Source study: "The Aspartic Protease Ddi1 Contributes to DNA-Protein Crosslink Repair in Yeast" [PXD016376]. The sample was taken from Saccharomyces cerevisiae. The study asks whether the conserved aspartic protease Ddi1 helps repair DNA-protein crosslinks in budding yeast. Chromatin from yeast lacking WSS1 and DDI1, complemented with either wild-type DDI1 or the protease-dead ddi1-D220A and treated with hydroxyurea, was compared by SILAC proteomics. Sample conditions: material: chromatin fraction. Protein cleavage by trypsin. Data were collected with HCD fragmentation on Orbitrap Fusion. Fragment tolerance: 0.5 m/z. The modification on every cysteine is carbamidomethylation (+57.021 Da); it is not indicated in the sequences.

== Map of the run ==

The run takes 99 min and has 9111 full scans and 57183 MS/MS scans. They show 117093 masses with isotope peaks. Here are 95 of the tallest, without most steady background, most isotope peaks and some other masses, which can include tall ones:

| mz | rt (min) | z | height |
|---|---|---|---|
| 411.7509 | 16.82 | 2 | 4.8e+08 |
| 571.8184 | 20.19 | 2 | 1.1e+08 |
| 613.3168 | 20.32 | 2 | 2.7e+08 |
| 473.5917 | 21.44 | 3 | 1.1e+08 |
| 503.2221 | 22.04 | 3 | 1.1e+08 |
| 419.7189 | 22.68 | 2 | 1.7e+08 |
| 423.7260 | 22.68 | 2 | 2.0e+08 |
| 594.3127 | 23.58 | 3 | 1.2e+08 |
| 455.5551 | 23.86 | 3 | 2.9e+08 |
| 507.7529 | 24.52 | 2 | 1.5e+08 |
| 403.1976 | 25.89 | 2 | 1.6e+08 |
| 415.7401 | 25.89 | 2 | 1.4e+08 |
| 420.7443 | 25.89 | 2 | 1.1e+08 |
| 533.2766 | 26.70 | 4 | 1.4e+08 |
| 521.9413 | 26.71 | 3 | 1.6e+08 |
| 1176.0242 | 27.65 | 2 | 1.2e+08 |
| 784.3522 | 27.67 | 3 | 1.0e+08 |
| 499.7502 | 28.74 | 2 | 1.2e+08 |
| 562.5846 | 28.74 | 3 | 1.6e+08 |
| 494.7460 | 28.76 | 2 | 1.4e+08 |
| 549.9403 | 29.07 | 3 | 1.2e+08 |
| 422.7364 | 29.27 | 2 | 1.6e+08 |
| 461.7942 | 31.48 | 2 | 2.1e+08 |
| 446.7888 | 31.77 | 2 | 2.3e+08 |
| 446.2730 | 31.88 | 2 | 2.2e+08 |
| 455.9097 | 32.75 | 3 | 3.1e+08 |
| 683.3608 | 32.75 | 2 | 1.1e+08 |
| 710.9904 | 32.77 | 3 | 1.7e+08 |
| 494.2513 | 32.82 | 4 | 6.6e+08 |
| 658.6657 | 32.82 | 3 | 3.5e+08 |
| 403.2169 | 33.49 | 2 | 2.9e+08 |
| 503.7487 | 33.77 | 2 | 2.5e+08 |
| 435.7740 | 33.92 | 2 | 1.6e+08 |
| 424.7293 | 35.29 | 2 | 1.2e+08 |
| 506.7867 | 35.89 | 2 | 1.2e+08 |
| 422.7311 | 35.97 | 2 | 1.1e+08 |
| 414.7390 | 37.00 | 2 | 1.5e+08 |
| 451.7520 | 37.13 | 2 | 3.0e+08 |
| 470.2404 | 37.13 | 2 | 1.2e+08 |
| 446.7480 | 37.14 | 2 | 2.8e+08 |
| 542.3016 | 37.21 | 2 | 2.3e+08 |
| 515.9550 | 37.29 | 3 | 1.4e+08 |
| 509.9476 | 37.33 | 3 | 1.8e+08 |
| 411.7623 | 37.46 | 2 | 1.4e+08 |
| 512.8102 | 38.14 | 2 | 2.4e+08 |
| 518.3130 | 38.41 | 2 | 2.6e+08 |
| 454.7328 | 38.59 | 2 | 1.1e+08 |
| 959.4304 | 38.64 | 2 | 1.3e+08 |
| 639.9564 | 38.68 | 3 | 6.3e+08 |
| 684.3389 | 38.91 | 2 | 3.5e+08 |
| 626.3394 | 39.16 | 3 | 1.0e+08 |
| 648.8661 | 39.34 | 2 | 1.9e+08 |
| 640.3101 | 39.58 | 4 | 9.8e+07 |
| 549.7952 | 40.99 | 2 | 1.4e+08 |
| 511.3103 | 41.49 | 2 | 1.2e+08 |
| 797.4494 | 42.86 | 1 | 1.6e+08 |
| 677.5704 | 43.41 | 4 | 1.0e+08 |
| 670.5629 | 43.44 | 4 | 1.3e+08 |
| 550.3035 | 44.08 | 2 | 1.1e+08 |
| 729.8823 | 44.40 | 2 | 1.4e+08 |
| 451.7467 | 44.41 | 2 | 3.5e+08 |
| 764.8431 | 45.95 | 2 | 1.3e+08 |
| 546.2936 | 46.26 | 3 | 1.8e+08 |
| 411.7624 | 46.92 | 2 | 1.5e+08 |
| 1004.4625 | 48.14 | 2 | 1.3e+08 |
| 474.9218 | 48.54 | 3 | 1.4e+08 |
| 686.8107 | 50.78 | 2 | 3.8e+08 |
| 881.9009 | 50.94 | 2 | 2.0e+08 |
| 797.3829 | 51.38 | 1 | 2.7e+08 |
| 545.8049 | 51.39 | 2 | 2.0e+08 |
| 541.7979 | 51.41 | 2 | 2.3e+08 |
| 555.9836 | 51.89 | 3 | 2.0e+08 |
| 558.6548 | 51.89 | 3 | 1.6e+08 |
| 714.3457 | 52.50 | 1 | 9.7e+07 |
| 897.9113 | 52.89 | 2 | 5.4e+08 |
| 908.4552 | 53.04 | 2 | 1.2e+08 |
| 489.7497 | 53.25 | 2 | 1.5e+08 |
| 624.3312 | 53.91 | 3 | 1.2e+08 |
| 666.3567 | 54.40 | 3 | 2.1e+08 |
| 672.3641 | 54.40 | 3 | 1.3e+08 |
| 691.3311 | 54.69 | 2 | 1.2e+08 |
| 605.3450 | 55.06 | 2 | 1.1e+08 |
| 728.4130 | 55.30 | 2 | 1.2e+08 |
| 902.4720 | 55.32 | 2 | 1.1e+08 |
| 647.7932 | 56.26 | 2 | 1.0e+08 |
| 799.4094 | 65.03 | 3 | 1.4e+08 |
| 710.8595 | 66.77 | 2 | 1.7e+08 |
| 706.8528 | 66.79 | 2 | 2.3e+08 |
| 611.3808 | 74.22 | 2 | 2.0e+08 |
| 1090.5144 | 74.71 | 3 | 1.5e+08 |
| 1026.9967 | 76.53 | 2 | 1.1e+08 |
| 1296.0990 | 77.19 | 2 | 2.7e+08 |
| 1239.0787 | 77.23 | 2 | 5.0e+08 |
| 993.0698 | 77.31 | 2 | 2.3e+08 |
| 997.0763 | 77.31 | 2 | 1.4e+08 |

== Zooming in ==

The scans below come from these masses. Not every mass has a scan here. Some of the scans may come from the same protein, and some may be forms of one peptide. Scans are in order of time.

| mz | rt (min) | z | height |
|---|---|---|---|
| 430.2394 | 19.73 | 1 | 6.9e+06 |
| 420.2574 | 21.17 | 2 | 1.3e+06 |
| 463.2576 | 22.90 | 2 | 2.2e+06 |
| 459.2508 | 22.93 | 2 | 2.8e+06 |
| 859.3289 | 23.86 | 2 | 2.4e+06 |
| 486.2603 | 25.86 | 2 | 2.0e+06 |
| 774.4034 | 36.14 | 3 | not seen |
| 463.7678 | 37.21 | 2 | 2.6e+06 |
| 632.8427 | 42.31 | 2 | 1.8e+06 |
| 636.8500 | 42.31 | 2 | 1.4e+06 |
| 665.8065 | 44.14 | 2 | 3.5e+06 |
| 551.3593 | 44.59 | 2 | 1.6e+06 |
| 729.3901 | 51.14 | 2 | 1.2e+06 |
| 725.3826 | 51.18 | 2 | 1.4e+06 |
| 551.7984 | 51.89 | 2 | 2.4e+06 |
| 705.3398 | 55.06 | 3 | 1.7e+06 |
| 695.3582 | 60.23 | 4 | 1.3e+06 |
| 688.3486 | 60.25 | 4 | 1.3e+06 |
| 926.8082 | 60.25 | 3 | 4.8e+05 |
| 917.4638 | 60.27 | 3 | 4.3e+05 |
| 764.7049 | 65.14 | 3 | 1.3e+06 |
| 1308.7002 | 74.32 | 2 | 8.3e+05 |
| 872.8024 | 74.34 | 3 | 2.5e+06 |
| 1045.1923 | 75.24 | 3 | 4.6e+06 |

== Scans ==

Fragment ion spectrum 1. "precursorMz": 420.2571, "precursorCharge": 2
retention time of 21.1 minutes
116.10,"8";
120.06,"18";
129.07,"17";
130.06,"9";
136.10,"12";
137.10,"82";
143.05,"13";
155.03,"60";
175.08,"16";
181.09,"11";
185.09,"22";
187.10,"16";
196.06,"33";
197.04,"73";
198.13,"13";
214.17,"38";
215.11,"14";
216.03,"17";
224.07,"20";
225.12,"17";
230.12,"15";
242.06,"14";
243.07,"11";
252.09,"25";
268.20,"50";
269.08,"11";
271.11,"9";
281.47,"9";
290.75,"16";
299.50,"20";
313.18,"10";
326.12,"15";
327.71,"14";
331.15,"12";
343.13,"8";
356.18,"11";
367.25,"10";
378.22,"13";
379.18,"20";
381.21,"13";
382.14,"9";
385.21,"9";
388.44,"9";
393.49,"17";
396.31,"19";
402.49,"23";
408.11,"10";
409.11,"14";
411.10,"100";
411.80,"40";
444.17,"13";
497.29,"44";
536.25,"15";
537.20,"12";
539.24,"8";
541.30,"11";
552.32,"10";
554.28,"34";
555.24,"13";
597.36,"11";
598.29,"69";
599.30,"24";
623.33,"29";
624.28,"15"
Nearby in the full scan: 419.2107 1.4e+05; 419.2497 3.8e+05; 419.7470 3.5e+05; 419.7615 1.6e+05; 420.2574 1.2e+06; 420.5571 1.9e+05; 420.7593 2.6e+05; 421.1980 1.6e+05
Fragment annotation:
  155.03 y1 +K[Label:13C(6)15N(2)]
  268.20 y2 +L
  396.31 y3 +Q
  497.29 y4 +T
  598.29 y5 +T
  242.06 b2 +QL
  343.13 b3 +T
  444.17 b4 +T
  137.10 y1-18
  378.22 y3-18
  224.07 b2-18
  326.12 b3-17
  554.28 b5-18
  214.17 a2
  411.10 precursor-18^2
  599.30 y5 iso1
Top candidate: QLTTQLK[Label:13C(6)15N(2)]
Confidence: 99%
Other possibilities: -
Source protein: Protein GCN20 (GCN20, P43535)

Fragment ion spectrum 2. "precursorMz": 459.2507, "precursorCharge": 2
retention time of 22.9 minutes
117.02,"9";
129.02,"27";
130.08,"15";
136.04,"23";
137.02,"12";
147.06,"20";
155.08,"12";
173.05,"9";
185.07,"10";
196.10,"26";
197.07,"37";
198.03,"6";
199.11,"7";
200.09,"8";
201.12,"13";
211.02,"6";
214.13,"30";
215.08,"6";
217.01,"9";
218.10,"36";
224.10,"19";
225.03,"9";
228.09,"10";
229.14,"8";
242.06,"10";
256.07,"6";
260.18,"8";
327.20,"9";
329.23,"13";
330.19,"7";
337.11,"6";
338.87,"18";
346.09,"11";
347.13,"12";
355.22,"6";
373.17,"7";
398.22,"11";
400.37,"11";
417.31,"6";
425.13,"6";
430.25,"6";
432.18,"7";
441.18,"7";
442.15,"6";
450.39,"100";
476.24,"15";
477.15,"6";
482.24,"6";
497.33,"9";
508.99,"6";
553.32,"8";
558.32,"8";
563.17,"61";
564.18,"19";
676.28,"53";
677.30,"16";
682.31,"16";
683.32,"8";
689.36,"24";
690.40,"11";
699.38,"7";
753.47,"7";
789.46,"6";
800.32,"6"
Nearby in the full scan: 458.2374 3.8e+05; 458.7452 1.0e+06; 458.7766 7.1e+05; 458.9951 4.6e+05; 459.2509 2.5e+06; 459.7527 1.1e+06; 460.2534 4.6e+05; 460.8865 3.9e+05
Fragment annotation:
  147.06 y1 +K
  218.10 y2 +A
  347.13 y3 +E
  476.24 y4 +E
  563.17 y5 +S
  676.28 y6 +L
  338.87 y6^2
  789.46 y7 +L
  242.06 b2 +QL
  355.22 b3 +L
  129.02 y1-18
  200.09 y2-18
  224.10 b2-18
  337.11 b3-18
  425.13 b4-17
  553.32 b5-18
  682.31 b6-18
  753.47 b7-18
  214.13 a2
  327.20 a3
  450.39 precursor-18^2
  477.15 y4 iso1
  564.18 y5 iso1
  677.30 y6 iso1
Top candidate: QLLSEEAK
Confidence: 99%
Other possibilities: -
Source protein: Protein GCN20 (GCN20, P43535)

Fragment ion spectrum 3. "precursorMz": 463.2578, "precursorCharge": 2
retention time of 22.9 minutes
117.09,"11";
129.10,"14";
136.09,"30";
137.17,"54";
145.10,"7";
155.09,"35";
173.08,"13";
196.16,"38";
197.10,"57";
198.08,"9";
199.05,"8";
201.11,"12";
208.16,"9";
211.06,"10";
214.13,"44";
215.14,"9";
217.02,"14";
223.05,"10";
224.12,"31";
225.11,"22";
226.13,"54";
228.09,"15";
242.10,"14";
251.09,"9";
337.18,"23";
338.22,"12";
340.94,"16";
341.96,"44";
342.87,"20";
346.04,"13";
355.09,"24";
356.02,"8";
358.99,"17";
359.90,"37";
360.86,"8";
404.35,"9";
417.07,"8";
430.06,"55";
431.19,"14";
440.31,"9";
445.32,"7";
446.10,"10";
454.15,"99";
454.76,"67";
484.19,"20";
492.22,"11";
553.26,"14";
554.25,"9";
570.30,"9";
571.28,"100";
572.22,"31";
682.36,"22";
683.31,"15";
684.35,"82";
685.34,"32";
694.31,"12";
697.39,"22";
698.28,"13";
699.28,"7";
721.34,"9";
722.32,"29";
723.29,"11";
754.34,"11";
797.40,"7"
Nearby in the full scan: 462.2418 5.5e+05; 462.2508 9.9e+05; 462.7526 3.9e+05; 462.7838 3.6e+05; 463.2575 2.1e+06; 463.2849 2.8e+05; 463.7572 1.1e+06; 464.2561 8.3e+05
Relative to scan 2, the neutral mass is about 8.01 Da heavier. Shared peaks include that scan's b2. Moved by the same mass: scan 2's y1 to 155.09, y2 to 226.13, y4 to 484.19, y5 to 571.28, y6 to 684.35.
Fragment annotation:
  155.09 y1 +K[Label:13C(6)15N(2)]
  226.13 y2 +A
  484.19 y4 +EE
  571.28 y5 +S
  684.35 y6 +L
  797.40 y7 +L
  242.10 b2 +QL
  137.17 y1-18
  208.16 y2-18
  224.12 b2-18
  682.36 b6-18
  754.34 b7-17
  214.13 a2
  337.18 b3-18 or y3-18
  355.09 y3 or b3
  553.26 b5-18 or y5-18
  454.15 precursor-18^2
  572.22 y5 iso1
  685.34 y6 iso1
Top candidate: QLLSEEAK[Label:13C(6)15N(2)]
Confidence: 99%
Other possibilities: -
Source protein: Protein GCN20 (GCN20, P43535)

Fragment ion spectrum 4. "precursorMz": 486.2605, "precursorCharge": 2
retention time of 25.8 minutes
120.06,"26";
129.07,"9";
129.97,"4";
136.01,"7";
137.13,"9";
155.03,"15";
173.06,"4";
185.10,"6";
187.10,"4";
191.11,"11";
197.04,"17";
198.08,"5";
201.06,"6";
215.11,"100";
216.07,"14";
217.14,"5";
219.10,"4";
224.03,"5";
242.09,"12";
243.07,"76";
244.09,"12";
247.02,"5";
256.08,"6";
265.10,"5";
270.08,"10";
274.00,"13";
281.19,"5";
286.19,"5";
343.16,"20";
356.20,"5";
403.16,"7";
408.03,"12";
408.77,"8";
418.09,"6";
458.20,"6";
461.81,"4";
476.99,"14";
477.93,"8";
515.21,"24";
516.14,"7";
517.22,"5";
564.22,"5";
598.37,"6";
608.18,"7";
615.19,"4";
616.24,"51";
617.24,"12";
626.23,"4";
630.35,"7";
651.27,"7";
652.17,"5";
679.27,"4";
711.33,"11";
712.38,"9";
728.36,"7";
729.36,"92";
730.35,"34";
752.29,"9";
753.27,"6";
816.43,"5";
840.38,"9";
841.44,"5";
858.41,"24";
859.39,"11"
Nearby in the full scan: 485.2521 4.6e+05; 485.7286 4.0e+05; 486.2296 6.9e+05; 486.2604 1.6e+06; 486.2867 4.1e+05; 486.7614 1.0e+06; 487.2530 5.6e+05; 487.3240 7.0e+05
Fragment annotation:
  155.03 y1 +K[Label:13C(6)15N(2)]
  242.09 y2 +S
  343.16 y3 +T
  458.20 y4 +D
  515.21 y5 +G
  616.24 y6 +T
  729.36 y7 +L
  858.41 y8 +E
  243.07 b2 +LE
  356.20 b3 +L
  137.13 y1-18
  224.03 y2-18
  711.33 y7-18
  840.38 y8-18
  215.11 a2
  516.14 y5 iso1
  617.24 y6 iso1
  859.39 y8 iso1
Top candidate: LELTGDTSK[Label:13C(6)15N(2)]
Confidence: 99%
Other possibilities: -
Source protein: Protein GCN20 (GCN20, P43535)

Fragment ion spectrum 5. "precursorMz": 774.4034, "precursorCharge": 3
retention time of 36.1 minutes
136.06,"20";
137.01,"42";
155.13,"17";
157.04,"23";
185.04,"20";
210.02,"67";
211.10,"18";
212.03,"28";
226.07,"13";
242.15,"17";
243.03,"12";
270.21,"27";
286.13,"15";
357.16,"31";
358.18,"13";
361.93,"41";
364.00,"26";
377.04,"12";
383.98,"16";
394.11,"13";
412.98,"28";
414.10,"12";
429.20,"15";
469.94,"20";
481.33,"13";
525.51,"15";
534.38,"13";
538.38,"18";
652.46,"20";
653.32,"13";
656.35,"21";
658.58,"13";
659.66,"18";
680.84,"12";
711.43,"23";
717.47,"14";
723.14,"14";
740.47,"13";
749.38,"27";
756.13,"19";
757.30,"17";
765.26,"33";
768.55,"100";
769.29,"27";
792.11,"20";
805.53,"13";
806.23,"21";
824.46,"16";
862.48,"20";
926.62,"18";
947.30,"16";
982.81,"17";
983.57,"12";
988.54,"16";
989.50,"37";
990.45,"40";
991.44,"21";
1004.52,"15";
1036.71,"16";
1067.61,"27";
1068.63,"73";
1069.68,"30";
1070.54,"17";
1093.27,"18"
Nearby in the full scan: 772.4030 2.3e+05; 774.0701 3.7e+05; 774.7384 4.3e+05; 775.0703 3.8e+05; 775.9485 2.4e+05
Fragment annotation:
  155.13 y1 +K[Label:13C(6)15N(2)]
  270.21 y2 +D
  357.16 y3 +S
  711.43 y6 +IQI
  824.46 y7 +L
  412.98 y7^2
  481.33 y8^2 +H
  538.38 y9^2 +N
  652.46 y11^2 +LD
  1036.71 y17^2
  1093.27 y18^2 +L
  680.84 b11^2
  749.38 b12^2 +H
  806.23 b13^2 +L
  862.48 b14^2 +I
  926.62 b15^2 +Q
  137.01 y1-18
  740.47 b12-18^2
  768.55 precursor-18^3
Top candidate: K[Label:13C(6)15N(2)]LDNER[Label:13C(6)15N(4)]EDLDNHLIQISDK[Label:13C(6)15N(2)]
Confidence: 99%
Other possibilities: -
Source protein: Protein GCN20 (GCN20, P43535)

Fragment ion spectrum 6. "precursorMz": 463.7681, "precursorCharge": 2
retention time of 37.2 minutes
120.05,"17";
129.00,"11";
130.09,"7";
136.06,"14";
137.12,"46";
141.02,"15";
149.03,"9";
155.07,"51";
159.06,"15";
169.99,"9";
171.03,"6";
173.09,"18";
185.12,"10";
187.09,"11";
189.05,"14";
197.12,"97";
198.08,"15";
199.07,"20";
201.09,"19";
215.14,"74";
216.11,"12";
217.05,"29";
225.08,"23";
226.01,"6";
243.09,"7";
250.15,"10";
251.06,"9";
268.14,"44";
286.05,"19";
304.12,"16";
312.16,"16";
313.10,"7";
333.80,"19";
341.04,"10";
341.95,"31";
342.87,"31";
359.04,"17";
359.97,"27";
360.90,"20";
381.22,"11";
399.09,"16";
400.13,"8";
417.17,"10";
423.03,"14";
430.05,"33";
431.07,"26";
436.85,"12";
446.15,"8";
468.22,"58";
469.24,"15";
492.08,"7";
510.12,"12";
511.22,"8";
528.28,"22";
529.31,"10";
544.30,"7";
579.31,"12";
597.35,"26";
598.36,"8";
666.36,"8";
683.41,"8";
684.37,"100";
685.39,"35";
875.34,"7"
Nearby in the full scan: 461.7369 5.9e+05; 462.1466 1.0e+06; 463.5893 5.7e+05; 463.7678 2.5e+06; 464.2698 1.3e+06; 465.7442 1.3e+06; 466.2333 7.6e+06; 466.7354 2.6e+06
Fragment annotation:
  155.07 y1 +K[Label:13C(6)15N(2)]
  268.14 y2 +L
  381.22 y3 +I
  468.22 y4 +S
  597.35 y5 +E
  684.37 y6 +S
  342.87 y6^2
  243.09 b2 +EL
  137.12 y1-18
  250.15 y2-18
  579.31 y5-18
  666.36 y6-18
  225.08 b2-18
  312.16 b3-18
  215.14 a2
  469.24 y4 iso1
  598.36 y5 iso1
  685.39 y6 iso1
Top candidate: ELSESILK[Label:13C(6)15N(2)]
Confidence: 99%
Other possibilities: -
Source protein: Protein GCN20 (GCN20, P43535)

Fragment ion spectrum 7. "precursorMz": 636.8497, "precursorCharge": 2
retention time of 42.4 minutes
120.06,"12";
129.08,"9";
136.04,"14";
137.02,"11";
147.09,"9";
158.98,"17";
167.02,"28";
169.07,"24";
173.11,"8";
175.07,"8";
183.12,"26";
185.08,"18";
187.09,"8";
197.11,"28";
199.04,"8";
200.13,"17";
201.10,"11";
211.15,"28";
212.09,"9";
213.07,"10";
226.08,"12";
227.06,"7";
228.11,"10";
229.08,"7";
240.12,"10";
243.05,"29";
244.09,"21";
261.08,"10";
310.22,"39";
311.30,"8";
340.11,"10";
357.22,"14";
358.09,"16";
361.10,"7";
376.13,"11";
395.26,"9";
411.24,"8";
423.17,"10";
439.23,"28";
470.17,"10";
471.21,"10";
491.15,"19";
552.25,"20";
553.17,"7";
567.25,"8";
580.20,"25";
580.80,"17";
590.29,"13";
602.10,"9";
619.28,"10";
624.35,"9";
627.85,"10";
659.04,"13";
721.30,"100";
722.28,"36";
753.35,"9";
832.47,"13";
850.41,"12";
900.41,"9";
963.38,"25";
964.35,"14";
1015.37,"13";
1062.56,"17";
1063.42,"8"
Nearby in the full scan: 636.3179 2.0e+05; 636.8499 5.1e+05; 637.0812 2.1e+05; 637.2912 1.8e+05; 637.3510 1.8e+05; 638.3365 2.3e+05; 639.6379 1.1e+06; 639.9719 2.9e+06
Fragment annotation:
  624.35 y5
  721.30 y6 +P
  361.10 y6^2
  850.41 y7 +E
  963.38 y8 +L
  1062.56 y9 +V
  211.15 b2 +LP
  310.22 b3 +V
  423.17 b4 +L
  552.25 b5 +E
  183.12 a2
  395.26 a4
  627.85 precursor-18^2
  553.17 b5 iso1
  722.28 y6 iso1
  964.35 y8 iso1
  1063.42 y9 iso1
Top candidate: LPVLEPPEQDK[Label:13C(6)15N(2)]
Confidence: 99%
Other possibilities: -
Source protein: Protein GCN20 (GCN20, P43535)

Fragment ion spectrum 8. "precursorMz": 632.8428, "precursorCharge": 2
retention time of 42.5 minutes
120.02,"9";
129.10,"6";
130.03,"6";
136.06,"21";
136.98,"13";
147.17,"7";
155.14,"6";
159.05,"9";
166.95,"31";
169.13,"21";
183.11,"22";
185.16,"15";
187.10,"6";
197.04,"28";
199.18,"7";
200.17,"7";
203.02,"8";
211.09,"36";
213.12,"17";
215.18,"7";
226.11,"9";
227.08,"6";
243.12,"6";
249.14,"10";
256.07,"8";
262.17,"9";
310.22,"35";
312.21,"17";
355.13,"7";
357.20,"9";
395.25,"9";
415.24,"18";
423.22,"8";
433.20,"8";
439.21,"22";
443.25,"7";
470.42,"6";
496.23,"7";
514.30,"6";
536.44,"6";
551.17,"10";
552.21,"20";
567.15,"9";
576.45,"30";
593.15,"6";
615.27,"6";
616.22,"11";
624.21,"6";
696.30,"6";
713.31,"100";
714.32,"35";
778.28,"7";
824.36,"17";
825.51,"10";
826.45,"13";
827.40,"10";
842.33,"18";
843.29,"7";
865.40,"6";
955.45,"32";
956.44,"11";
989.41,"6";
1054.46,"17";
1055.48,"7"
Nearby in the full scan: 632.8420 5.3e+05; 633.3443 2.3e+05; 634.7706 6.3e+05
Against scan 7, the neutral mass is about 8.01 Da lighter. Recurring here: scan 7's b2, b3, b4 and b5. Shifted by that mass, divided by the ion's charge: scan 7's y5 to 616.22, y6 to 713.31, y6^2 to 357.20, y7 to 842.33, y8 to 955.45.
Fragment annotation:
  147.17 y1 +K
  262.17 y2 +D
  616.22 y5 +PEQ
  713.31 y6 +P
  357.20 y6^2
  842.33 y7 +E
  955.45 y8 +L
  1054.46 y9 +V
  576.45 y10^2 +P
  211.09 b2 +LP
  310.22 b3 +V
  423.22 b4 +L
  552.21 b5 +E
  129.10 y1-18
  696.30 y6-17
  824.36 y7-18
  183.11 a2
  395.25 a4
  714.32 y6 iso1
  825.51 y7-18 iso1
  843.29 y7 iso1
  956.44 y8 iso1
  1055.48 y9 iso1
Top candidate: LPVLEPPEQDK
Confidence: 99%
Other possibilities: -
Source protein: Protein GCN20 (GCN20, P43535)

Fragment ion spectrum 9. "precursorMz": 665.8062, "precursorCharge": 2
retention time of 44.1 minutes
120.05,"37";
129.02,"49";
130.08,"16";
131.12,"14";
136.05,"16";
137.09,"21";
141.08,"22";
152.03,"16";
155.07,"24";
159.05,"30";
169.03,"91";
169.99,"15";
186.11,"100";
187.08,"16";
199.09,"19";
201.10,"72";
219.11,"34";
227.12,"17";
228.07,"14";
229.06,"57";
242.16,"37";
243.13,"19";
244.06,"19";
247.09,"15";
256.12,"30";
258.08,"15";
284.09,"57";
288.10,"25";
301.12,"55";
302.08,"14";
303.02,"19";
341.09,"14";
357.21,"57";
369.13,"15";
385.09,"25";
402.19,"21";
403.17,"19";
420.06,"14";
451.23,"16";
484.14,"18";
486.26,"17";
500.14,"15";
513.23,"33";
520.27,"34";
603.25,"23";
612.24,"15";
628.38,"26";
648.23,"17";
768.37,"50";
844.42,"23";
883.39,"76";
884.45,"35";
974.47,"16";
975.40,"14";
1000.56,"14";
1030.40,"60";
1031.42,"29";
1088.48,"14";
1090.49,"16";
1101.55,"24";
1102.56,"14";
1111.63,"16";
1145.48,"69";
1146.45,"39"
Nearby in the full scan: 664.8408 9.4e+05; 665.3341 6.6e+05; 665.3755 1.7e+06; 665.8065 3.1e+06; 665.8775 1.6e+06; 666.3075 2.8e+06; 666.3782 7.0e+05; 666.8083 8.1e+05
Fragment annotation:
  155.07 y1 +K[Label:13C(6)15N(2)]
  256.12 y2 +T
  357.21 y3 +T
  520.27 y4 +Y
  768.37 y6 +TF
  883.39 y7 +D
  1030.40 y8 +F
  1145.48 y9 +D
  186.11 b2 +GQ
  301.12 b3 +D
  974.47 b8
  137.09 y1-18
  169.03 b2-17
  284.09 b3-17
  420.06 a4
  120.05 imm. F
  136.05 imm. Y
  884.45 y7 iso1
  1031.42 y8 iso1
  1146.45 y9 iso1
Top candidate: GQDFDTFYTTK[Label:13C(6)15N(2)]
Confidence: 99%
Other possibilities: -
Source protein: Protein GCN20 (GCN20, P43535)

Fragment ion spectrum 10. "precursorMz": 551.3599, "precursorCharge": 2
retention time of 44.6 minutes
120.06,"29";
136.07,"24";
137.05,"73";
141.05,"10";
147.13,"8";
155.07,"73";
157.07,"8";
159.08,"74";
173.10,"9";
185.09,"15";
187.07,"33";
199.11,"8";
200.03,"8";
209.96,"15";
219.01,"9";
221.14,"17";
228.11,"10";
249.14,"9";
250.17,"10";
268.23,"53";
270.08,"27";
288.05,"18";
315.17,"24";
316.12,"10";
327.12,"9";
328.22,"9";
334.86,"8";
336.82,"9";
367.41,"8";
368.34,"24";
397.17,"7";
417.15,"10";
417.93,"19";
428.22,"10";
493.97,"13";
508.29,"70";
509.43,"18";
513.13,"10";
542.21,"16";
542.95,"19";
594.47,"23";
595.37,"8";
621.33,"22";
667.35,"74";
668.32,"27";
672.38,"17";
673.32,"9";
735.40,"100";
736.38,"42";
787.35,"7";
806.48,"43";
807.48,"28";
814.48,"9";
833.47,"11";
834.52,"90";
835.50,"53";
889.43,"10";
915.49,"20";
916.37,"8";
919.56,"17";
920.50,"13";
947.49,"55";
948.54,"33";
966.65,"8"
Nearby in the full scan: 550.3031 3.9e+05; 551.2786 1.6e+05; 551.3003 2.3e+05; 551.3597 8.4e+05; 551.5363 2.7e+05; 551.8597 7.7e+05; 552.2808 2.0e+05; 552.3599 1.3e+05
Fragment annotation:
  155.07 y1 +K[Label:13C(6)15N(2)]
  268.23 y2 +L
  594.47 y5 +INV
  508.29 b4
  621.33 b5 +I
  735.40 b6 +N
  368.34 b6^2
  834.52 b7 +V
  947.49 b8 +L
  137.05 y1-18
  250.17 y2-18
  919.56 a8
  542.21 precursor-18^2
  509.43 b4 iso1
  595.37 y5 iso1
  736.38 b6 iso1
  835.50 b7 iso1
  948.54 b8 iso1
Top candidate: R[Label:13C(6)15N(4)]LLDINVLK[Label:13C(6)15N(2)]
Confidence: 98%
Other possibilities: -
Source protein: Protein GCN20 (GCN20, P43535)

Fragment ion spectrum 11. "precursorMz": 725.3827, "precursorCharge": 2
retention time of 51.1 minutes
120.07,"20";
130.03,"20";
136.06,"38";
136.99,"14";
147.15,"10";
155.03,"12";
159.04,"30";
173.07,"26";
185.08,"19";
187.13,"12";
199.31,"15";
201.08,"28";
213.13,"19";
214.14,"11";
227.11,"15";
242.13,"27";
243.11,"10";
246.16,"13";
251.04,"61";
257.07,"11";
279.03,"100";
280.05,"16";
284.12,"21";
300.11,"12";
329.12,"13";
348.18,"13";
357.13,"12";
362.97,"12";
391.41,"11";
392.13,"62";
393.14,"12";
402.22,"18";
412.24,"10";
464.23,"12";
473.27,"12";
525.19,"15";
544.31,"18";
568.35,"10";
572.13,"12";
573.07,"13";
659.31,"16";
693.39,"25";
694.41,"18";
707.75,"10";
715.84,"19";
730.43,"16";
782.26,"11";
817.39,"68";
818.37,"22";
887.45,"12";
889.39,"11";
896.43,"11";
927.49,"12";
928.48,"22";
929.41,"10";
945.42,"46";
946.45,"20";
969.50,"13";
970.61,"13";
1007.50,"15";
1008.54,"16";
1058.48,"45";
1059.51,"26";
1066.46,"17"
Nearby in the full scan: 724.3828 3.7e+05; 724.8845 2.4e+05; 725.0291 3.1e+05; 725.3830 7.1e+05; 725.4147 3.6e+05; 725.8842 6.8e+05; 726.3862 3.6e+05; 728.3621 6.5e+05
Fragment annotation:
  147.15 y1 +K
  246.16 y2 +V
  402.22 y4 +GV
  473.27 y5 +A
  544.31 y6 +A
  659.31 y7 +D
  730.43 y8 +A
  817.39 y9 +S
  945.42 y10 +Q
  1058.48 y11 +L
  279.03 b2 +DY
  392.13 b3 +I
  130.03 y1-17
  889.39 b8-17
  251.04 a2
  136.06 imm. Y
  393.14 b3 iso1
  818.37 y9 iso1
  946.45 y10 iso1
  1059.51 y11 iso1
Top candidate: DYILQSADAAGVVK
Confidence: 99%
Other possibilities: -
Source protein: Protein GCN20 (GCN20, P43535)

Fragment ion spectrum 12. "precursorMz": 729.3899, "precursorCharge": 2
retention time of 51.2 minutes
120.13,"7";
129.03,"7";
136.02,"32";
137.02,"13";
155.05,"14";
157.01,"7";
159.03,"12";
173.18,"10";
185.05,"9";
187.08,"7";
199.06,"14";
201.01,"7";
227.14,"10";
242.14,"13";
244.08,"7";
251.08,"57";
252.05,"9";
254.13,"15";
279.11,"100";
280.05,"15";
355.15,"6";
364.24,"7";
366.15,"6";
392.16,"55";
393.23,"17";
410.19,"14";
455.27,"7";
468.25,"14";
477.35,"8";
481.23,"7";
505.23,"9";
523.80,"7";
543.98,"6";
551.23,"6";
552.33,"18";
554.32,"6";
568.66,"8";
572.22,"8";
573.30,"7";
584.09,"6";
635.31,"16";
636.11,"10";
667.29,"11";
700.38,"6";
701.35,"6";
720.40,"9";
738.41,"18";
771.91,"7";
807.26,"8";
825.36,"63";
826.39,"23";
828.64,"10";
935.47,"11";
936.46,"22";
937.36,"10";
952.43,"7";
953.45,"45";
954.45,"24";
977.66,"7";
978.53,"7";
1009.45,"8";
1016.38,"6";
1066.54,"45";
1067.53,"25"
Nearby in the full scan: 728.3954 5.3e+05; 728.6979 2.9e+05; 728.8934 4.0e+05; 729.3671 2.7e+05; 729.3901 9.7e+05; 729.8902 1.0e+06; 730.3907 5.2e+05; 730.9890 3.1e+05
Relative to scan 11, this peptide measures about 8.01 Da heavier. The peaks in common include scan 11's b2 and b3. Shifted by that mass: scan 11's y1 to 155.05, y2 to 254.13, y4 to 410.19, y5 to 481.23, y6 to 552.33.
Fragment annotation:
  155.05 y1 +K[Label:13C(6)15N(2)]
  254.13 y2 +V
  410.19 y4 +GV
  481.23 y5 +A
  552.33 y6 +A
  667.29 y7 +D
  738.41 y8 +A
  825.36 y9 +S
  953.45 y10 +Q
  1066.54 y11 +L
  279.11 b2 +DY
  392.16 b3 +I
  505.23 b4 +L
  935.47 y10-18
  936.46 y10-17
  468.25 y10-18^2
  251.08 a2
  364.24 a3
  136.02 imm. Y
  826.39 y9 iso1
  937.36 y10-17 iso1
  954.45 y10 iso1
  1067.53 y11 iso1
Top candidate: DYILQSADAAGVVK[Label:13C(6)15N(2)]
Confidence: 99%
Other possibilities: -
Source protein: Protein GCN20 (GCN20, P43535)

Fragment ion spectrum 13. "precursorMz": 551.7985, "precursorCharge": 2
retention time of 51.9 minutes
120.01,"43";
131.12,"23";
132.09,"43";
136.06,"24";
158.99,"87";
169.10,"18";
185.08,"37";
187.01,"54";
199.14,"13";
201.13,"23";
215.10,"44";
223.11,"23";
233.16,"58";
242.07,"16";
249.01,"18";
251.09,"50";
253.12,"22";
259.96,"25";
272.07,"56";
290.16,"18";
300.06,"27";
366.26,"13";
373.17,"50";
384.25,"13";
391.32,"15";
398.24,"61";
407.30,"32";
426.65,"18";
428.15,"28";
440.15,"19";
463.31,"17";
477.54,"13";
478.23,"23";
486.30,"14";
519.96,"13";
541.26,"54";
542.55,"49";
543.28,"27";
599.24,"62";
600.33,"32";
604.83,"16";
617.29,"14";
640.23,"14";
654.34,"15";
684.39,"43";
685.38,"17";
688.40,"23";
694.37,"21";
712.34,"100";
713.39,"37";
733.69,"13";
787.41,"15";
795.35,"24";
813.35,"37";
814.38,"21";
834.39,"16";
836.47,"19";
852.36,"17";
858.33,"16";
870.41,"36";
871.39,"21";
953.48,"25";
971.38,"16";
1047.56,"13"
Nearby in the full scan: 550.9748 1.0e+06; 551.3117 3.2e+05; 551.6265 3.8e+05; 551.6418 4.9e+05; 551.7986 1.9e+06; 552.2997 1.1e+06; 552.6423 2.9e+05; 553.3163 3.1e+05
Fragment annotation:
  132.09 y1 +L
  233.16 y2 +T
  391.32 y4 +TG
  795.35 y8
  251.09 b2 +HL
  599.24 b6
  712.34 b7 +I
  813.35 b8 +T
  407.30 b8^2
  870.41 b9 +G
  971.38 b10 +T
  834.39 y9-18
  694.37 b7-18
  953.48 b10-18
  223.11 a2
  290.16 y3 or b3-18
  486.30 y5-18 or b10^2
  852.36 y9 or b9-18
  542.55 precursor-18^2
  120.01 imm. F
  600.33 b6 iso1
  713.39 b7 iso1
  814.38 b8 iso1
  871.39 b9 iso1
Top candidate: HLGSFGITGTL
Confidence: 99%
Other possibilities: -
Source protein: Protein GCN20 (GCN20, P43535)

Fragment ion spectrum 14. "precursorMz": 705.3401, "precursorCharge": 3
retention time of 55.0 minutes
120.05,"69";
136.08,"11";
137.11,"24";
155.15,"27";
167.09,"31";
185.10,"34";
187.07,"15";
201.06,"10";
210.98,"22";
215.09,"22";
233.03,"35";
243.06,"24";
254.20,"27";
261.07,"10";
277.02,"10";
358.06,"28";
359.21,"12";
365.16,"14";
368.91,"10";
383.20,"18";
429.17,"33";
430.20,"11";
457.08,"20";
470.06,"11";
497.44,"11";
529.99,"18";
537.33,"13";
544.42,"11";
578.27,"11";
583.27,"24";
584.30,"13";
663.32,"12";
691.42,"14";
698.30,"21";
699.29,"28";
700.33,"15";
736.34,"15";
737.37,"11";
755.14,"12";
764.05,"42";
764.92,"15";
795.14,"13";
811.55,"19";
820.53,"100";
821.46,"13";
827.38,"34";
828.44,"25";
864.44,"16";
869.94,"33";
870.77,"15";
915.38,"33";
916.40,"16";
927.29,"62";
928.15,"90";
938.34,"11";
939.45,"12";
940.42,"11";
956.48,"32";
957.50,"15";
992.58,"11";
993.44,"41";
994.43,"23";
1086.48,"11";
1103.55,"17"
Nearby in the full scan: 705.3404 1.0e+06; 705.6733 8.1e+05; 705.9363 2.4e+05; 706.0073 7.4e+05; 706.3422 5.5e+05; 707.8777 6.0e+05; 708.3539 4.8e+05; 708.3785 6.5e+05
Fragment annotation:
  155.15 y1 +K[Label:13C(6)15N(2)]
  254.20 y2 +V
  383.20 y3 +E
  583.27 y5 +SL
  698.30 y6 +D
  827.38 y7 +E
  956.48 y8 +E
  1103.55 y9 +F
  764.05 y12^2 +R[Label:13C(6)15N(4)]QE
  820.53 y13^2 +L
  869.94 y14^2 +V
  927.29 y15^2 +D
  993.44 y16^2 +M
  261.07 b2 +EM
  137.11 y1-18
  939.45 y8-17
  1086.48 y9-17
  811.55 y13-18^2
  243.06 b2-18
  736.34 b6-18
  864.44 b7-18
  497.44 b8-18^2
  233.03 a2
  120.05 imm. F
  957.50 y8 iso1
Top candidate: EMDVLR[Label:13C(6)15N(4)]QEFEEDSLEVK[Label:13C(6)15N(2)]
Confidence: 99%
Other possibilities: -
Source protein: Protein GCN20 (GCN20, P43535)

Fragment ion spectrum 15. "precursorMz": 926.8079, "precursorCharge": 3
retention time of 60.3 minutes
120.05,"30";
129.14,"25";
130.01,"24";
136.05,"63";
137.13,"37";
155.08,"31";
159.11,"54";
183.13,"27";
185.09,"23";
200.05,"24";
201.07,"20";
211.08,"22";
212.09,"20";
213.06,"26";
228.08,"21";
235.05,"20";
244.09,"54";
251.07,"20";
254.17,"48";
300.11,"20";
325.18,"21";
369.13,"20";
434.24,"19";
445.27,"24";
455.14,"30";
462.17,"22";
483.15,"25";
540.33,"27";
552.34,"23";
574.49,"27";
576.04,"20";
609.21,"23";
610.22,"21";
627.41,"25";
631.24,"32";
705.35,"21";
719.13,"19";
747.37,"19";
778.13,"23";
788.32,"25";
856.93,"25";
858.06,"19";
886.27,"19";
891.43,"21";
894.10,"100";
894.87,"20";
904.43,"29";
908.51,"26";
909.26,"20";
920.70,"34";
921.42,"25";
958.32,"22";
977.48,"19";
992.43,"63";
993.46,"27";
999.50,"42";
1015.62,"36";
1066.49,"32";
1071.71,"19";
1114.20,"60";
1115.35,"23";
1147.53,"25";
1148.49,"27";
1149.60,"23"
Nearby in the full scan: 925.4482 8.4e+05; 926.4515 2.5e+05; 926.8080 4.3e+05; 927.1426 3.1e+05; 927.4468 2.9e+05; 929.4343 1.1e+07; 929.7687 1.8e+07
Compared with scan 12, this peptide measures about 1320.64 Da heavier. Shared peaks include scan 12's y1, y2, y6 and y11.
Fragment annotation:
  155.08 y1 +K[Label:13C(6)15N(2)]
  254.17 y2 +V
  552.34 y6
  1066.49 y11
  894.10 y16^2
  992.43 b8
  719.13 b11^2 +YR[Label:13C(6)15N(4)]D
  856.93 b13^2 +YI
  977.48 b15^2 +LQ
  1114.20 b18^2 +SAD
  483.15 b4-17
  904.43 b14-18^2
  920.70 precursor-18^3
  120.05 imm. F
  136.05 imm. Y
  993.46 b8 iso1
Top candidate: R[Label:13C(6)15N(4)]FEGTIYDYR[Label:13C(6)15N(4)]DYILQSADAAGVVK[Label:13C(6)15N(2)]
Confidence: 90%
Other possibilities: -
Source protein: Protein GCN20 (GCN20, P43535)

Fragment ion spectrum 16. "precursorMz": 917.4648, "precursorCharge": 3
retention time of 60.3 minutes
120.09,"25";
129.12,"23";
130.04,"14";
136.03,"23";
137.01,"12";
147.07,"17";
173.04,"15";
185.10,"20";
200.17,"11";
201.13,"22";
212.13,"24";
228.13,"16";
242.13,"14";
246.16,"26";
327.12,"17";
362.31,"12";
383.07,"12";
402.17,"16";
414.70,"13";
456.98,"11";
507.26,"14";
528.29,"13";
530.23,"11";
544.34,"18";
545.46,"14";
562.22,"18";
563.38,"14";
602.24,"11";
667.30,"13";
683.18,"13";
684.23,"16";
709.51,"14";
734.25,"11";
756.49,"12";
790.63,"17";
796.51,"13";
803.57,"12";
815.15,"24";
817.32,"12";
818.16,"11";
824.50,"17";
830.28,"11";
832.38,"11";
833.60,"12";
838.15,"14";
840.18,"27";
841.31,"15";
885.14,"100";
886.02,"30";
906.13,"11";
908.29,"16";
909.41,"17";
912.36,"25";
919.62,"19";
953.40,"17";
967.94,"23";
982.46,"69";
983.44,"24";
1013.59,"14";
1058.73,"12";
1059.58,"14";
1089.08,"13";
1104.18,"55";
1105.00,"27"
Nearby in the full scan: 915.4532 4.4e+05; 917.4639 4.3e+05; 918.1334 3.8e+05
Compared with scan 11, this peptide measures about 1300.62 Da heavier. The peaks in common include that scan's y1, y2, y4, y6, y9 and y11.
Fragment annotation:
  147.07 y1 +K
  246.16 y2 +V
  402.17 y4 +GV
  544.34 y6 +AA
  817.32 y9 +SAD
  1058.73 y11 +LQ
  803.57 y15^2
  885.14 y16^2 +Y
  982.46 b8
  790.63 b12^2
  1104.18 b18^2
  129.12 a1 or y1-18
  120.09 imm. F
  136.03 imm. Y
  983.44 b8 iso1
Top candidate: RFEGTIYDYRDYILQSADAAGVVK
Confidence: 90%
Other possibilities: -
Source protein: Protein GCN20 (GCN20, P43535)

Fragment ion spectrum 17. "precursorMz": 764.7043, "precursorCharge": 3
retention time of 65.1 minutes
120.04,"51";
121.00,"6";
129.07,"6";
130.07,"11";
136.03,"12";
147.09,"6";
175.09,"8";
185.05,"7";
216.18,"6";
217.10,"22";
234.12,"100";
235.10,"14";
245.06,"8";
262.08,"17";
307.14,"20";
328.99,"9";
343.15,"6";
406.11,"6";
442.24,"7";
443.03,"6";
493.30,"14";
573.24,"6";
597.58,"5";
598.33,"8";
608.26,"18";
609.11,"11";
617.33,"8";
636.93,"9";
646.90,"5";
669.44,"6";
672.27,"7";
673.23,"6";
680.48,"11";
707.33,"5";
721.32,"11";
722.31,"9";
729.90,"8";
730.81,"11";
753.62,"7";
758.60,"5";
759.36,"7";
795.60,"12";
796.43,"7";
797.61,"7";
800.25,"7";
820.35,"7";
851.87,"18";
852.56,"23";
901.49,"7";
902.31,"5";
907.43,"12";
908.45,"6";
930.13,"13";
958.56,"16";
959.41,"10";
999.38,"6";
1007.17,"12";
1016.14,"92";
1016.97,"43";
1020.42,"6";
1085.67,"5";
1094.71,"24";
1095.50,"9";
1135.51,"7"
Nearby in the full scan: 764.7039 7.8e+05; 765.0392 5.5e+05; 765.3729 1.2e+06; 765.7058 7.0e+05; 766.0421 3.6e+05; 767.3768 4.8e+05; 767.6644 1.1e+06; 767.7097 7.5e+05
Fragment annotation:
  147.09 y1 +K
  307.14 y2 +C
  493.30 y4 +SV
  608.26 y5 +D
  721.32 y6 +I
  820.35 y7 +V
  907.43 y8 +S
  1135.51 y10 +DI
  680.48 y12^2 +SH
  729.90 y13^2 +V
  795.60 y14^2 +M
  851.87 y15^2 +L
  901.49 y16^2 +V
  930.13 y17^2 +G
  958.56 y18^2 +G
  1016.14 y19^2 +N[Deamidated]
  262.08 b2 +NF
  1020.42 b10
  129.07 y1-18
  130.07 y1-17
  1007.17 y19-18^2
  245.06 b2-17
  573.24 b6-17
  234.12 a2
  636.93 y11^2 or b12^2
  120.04 imm. F
  908.45 y8 iso1
Top candidate: NFN[Deamidated]GGVLMVSHDISVIDSVCK
Confidence: 95%
Other possibilities: -
Source protein: Protein GCN20 (GCN20, P43535)

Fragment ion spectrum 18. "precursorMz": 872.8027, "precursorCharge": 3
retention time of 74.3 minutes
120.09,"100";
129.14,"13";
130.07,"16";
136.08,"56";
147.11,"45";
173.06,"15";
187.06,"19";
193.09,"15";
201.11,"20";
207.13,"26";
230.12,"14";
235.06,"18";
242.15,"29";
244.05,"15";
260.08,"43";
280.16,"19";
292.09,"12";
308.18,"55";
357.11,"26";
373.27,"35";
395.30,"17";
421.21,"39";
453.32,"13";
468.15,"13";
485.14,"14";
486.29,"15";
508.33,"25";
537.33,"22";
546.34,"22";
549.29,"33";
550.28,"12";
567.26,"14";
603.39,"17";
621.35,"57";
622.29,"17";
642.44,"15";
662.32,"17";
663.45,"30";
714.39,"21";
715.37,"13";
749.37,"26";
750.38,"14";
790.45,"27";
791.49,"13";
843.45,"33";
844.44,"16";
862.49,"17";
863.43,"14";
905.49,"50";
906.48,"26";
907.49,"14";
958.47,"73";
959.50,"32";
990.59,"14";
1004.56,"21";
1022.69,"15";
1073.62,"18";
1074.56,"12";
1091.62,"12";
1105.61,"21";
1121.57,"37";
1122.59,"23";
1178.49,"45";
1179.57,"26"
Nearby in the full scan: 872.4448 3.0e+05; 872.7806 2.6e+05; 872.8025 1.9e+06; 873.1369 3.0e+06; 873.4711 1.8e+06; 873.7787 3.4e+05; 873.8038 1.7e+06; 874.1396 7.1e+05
Fragment annotation:
  147.11 y1 +K
  260.08 y2 +L
  373.27 y3 +L
  187.06 y3^2
  486.29 y4 +L
  714.39 y6 +NN
  843.45 y7 +E
  958.47 y8 +D
  1121.57 y9 +Y
  1178.49 y10 +G
  663.45 y11^2 +F
  201.11 b2 +LS
  395.30 b4 +PP
  508.33 b5 +I
  621.35 b6 +I
  749.37 b7 +Q
  862.49 b8 +L
  990.59 b9 +Q
  1105.61 b10 +D
  130.07 y1-17
  242.15 y2-18
  280.16 b3-18
  173.06 a2
  120.09 imm. F
  136.08 imm. Y
  622.29 b6 iso1
  715.37 y6 iso1
  750.38 b7 iso1
  959.50 y8 iso1
  1179.57 y10 iso1
Top candidate: LSPPIIQLQDVSFGYDENNLLLK
Confidence: 99%
Other possibilities: -
Source protein: Protein GCN20 (GCN20, P43535)

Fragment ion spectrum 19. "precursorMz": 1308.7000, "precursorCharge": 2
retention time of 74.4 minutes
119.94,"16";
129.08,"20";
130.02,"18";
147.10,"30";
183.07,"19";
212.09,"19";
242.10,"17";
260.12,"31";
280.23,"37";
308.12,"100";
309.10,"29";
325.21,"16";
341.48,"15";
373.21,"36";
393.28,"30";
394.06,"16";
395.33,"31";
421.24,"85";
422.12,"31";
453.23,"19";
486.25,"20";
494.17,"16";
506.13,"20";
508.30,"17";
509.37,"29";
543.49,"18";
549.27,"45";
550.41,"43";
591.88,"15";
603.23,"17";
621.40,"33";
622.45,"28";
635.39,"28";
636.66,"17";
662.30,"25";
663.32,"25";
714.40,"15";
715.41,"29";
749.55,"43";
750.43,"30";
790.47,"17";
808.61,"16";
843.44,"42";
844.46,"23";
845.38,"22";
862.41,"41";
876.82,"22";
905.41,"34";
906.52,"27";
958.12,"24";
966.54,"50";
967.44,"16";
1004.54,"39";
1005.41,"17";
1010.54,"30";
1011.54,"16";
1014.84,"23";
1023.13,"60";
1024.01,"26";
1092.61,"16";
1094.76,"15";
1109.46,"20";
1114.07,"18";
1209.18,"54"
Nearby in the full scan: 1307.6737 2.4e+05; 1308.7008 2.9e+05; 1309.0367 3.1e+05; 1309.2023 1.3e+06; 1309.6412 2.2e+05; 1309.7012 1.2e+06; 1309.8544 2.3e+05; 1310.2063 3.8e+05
The same neutral mass as scan 18, in a different charge state and at about the same time. The peaks in common include scan 18's b7, b8, y1, y2, y3, y4, y6 and y7.
Fragment annotation:
  147.10 y1 +K
  260.12 y2 +L
  373.21 y3 +L
  486.25 y4 +L
  714.40 y6 +NN
  843.44 y7 +E
  395.33 b4
  508.30 b5 +I
  621.40 b6 +I
  749.55 b7 +Q
  862.41 b8 +L
  129.08 y1-18
  242.10 y2-18
  183.07 b2-18
  280.23 b3-18
  119.94 imm. F
Top candidate: LSPPIIQLQDVSFGYDENNLLLK
Confidence: 99%
Other possibilities: -
Source protein: Protein GCN20 (GCN20, P43535)

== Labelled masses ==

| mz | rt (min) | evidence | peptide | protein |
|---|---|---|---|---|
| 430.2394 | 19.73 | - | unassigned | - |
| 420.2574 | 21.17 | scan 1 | QLTTQLK[Label:13C(6)15N(2)] | GCN20 |
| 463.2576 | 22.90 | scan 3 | QLLSEEAK[Label:13C(6)15N(2)] | GCN20 |
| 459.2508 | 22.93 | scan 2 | QLLSEEAK | GCN20 |
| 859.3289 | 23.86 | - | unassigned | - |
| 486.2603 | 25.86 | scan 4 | LELTGDTSK[Label:13C(6)15N(2)] | GCN20 |
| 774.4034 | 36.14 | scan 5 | K[Label:13C(6)15N(2)]LDNER[Label:13C(6)15N(4)]EDLDNHLIQISDK[Label:13C(6)15N(2)] | GCN20 |
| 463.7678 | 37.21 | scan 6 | ELSESILK[Label:13C(6)15N(2)] | GCN20 |
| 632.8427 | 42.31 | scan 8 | LPVLEPPEQDK | GCN20 |
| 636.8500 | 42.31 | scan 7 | LPVLEPPEQDK[Label:13C(6)15N(2)] | GCN20 |
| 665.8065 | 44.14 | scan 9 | GQDFDTFYTTK[Label:13C(6)15N(2)] | GCN20 |
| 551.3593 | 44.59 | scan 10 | R[Label:13C(6)15N(4)]LLDINVLK[Label:13C(6)15N(2)] | GCN20 |
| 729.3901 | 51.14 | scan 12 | DYILQSADAAGVVK[Label:13C(6)15N(2)] | GCN20 |
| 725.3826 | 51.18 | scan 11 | DYILQSADAAGVVK | GCN20 |
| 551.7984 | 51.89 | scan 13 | HLGSFGITGTL | GCN20 |
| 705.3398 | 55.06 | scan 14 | EMDVLR[Label:13C(6)15N(4)]QEFEEDSLEVK[Label:13C(6)15N(2)] | GCN20 |
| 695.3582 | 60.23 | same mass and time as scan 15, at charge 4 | R[Label:13C(6)15N(4)]FEGTIYDYR[Label:13C(6)15N(4)]DYILQSADAAGVVK[Label:13C(6)15N(2)] | GCN20 |
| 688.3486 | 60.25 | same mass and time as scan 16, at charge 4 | RFEGTIYDYRDYILQSADAAGVVK | GCN20 |
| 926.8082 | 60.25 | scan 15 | R[Label:13C(6)15N(4)]FEGTIYDYR[Label:13C(6)15N(4)]DYILQSADAAGVVK[Label:13C(6)15N(2)] | GCN20 |
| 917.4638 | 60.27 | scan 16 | RFEGTIYDYRDYILQSADAAGVVK | GCN20 |
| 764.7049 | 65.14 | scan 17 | NFN[Deamidated]GGVLMVSHDISVIDSVCK | GCN20 |
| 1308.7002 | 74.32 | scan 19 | LSPPIIQLQDVSFGYDENNLLLK | GCN20 |
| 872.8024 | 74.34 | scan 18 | LSPPIIQLQDVSFGYDENNLLLK | GCN20 |
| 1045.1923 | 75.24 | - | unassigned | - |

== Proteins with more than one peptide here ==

- Scans 1, 2, 3, 4, 5, 6, 7, 8, 9, 10, 11, 12, 13, 14, 15, 16, 17, 18 and 19: 14 peptides of Protein GCN20 (GCN20, P43535). These scans cover residues 68-82, 88-105, 285-292, 299-334, 447-457, 505-515, 527-549, 633-643, 695-715 and 727-750 of its 752 residues.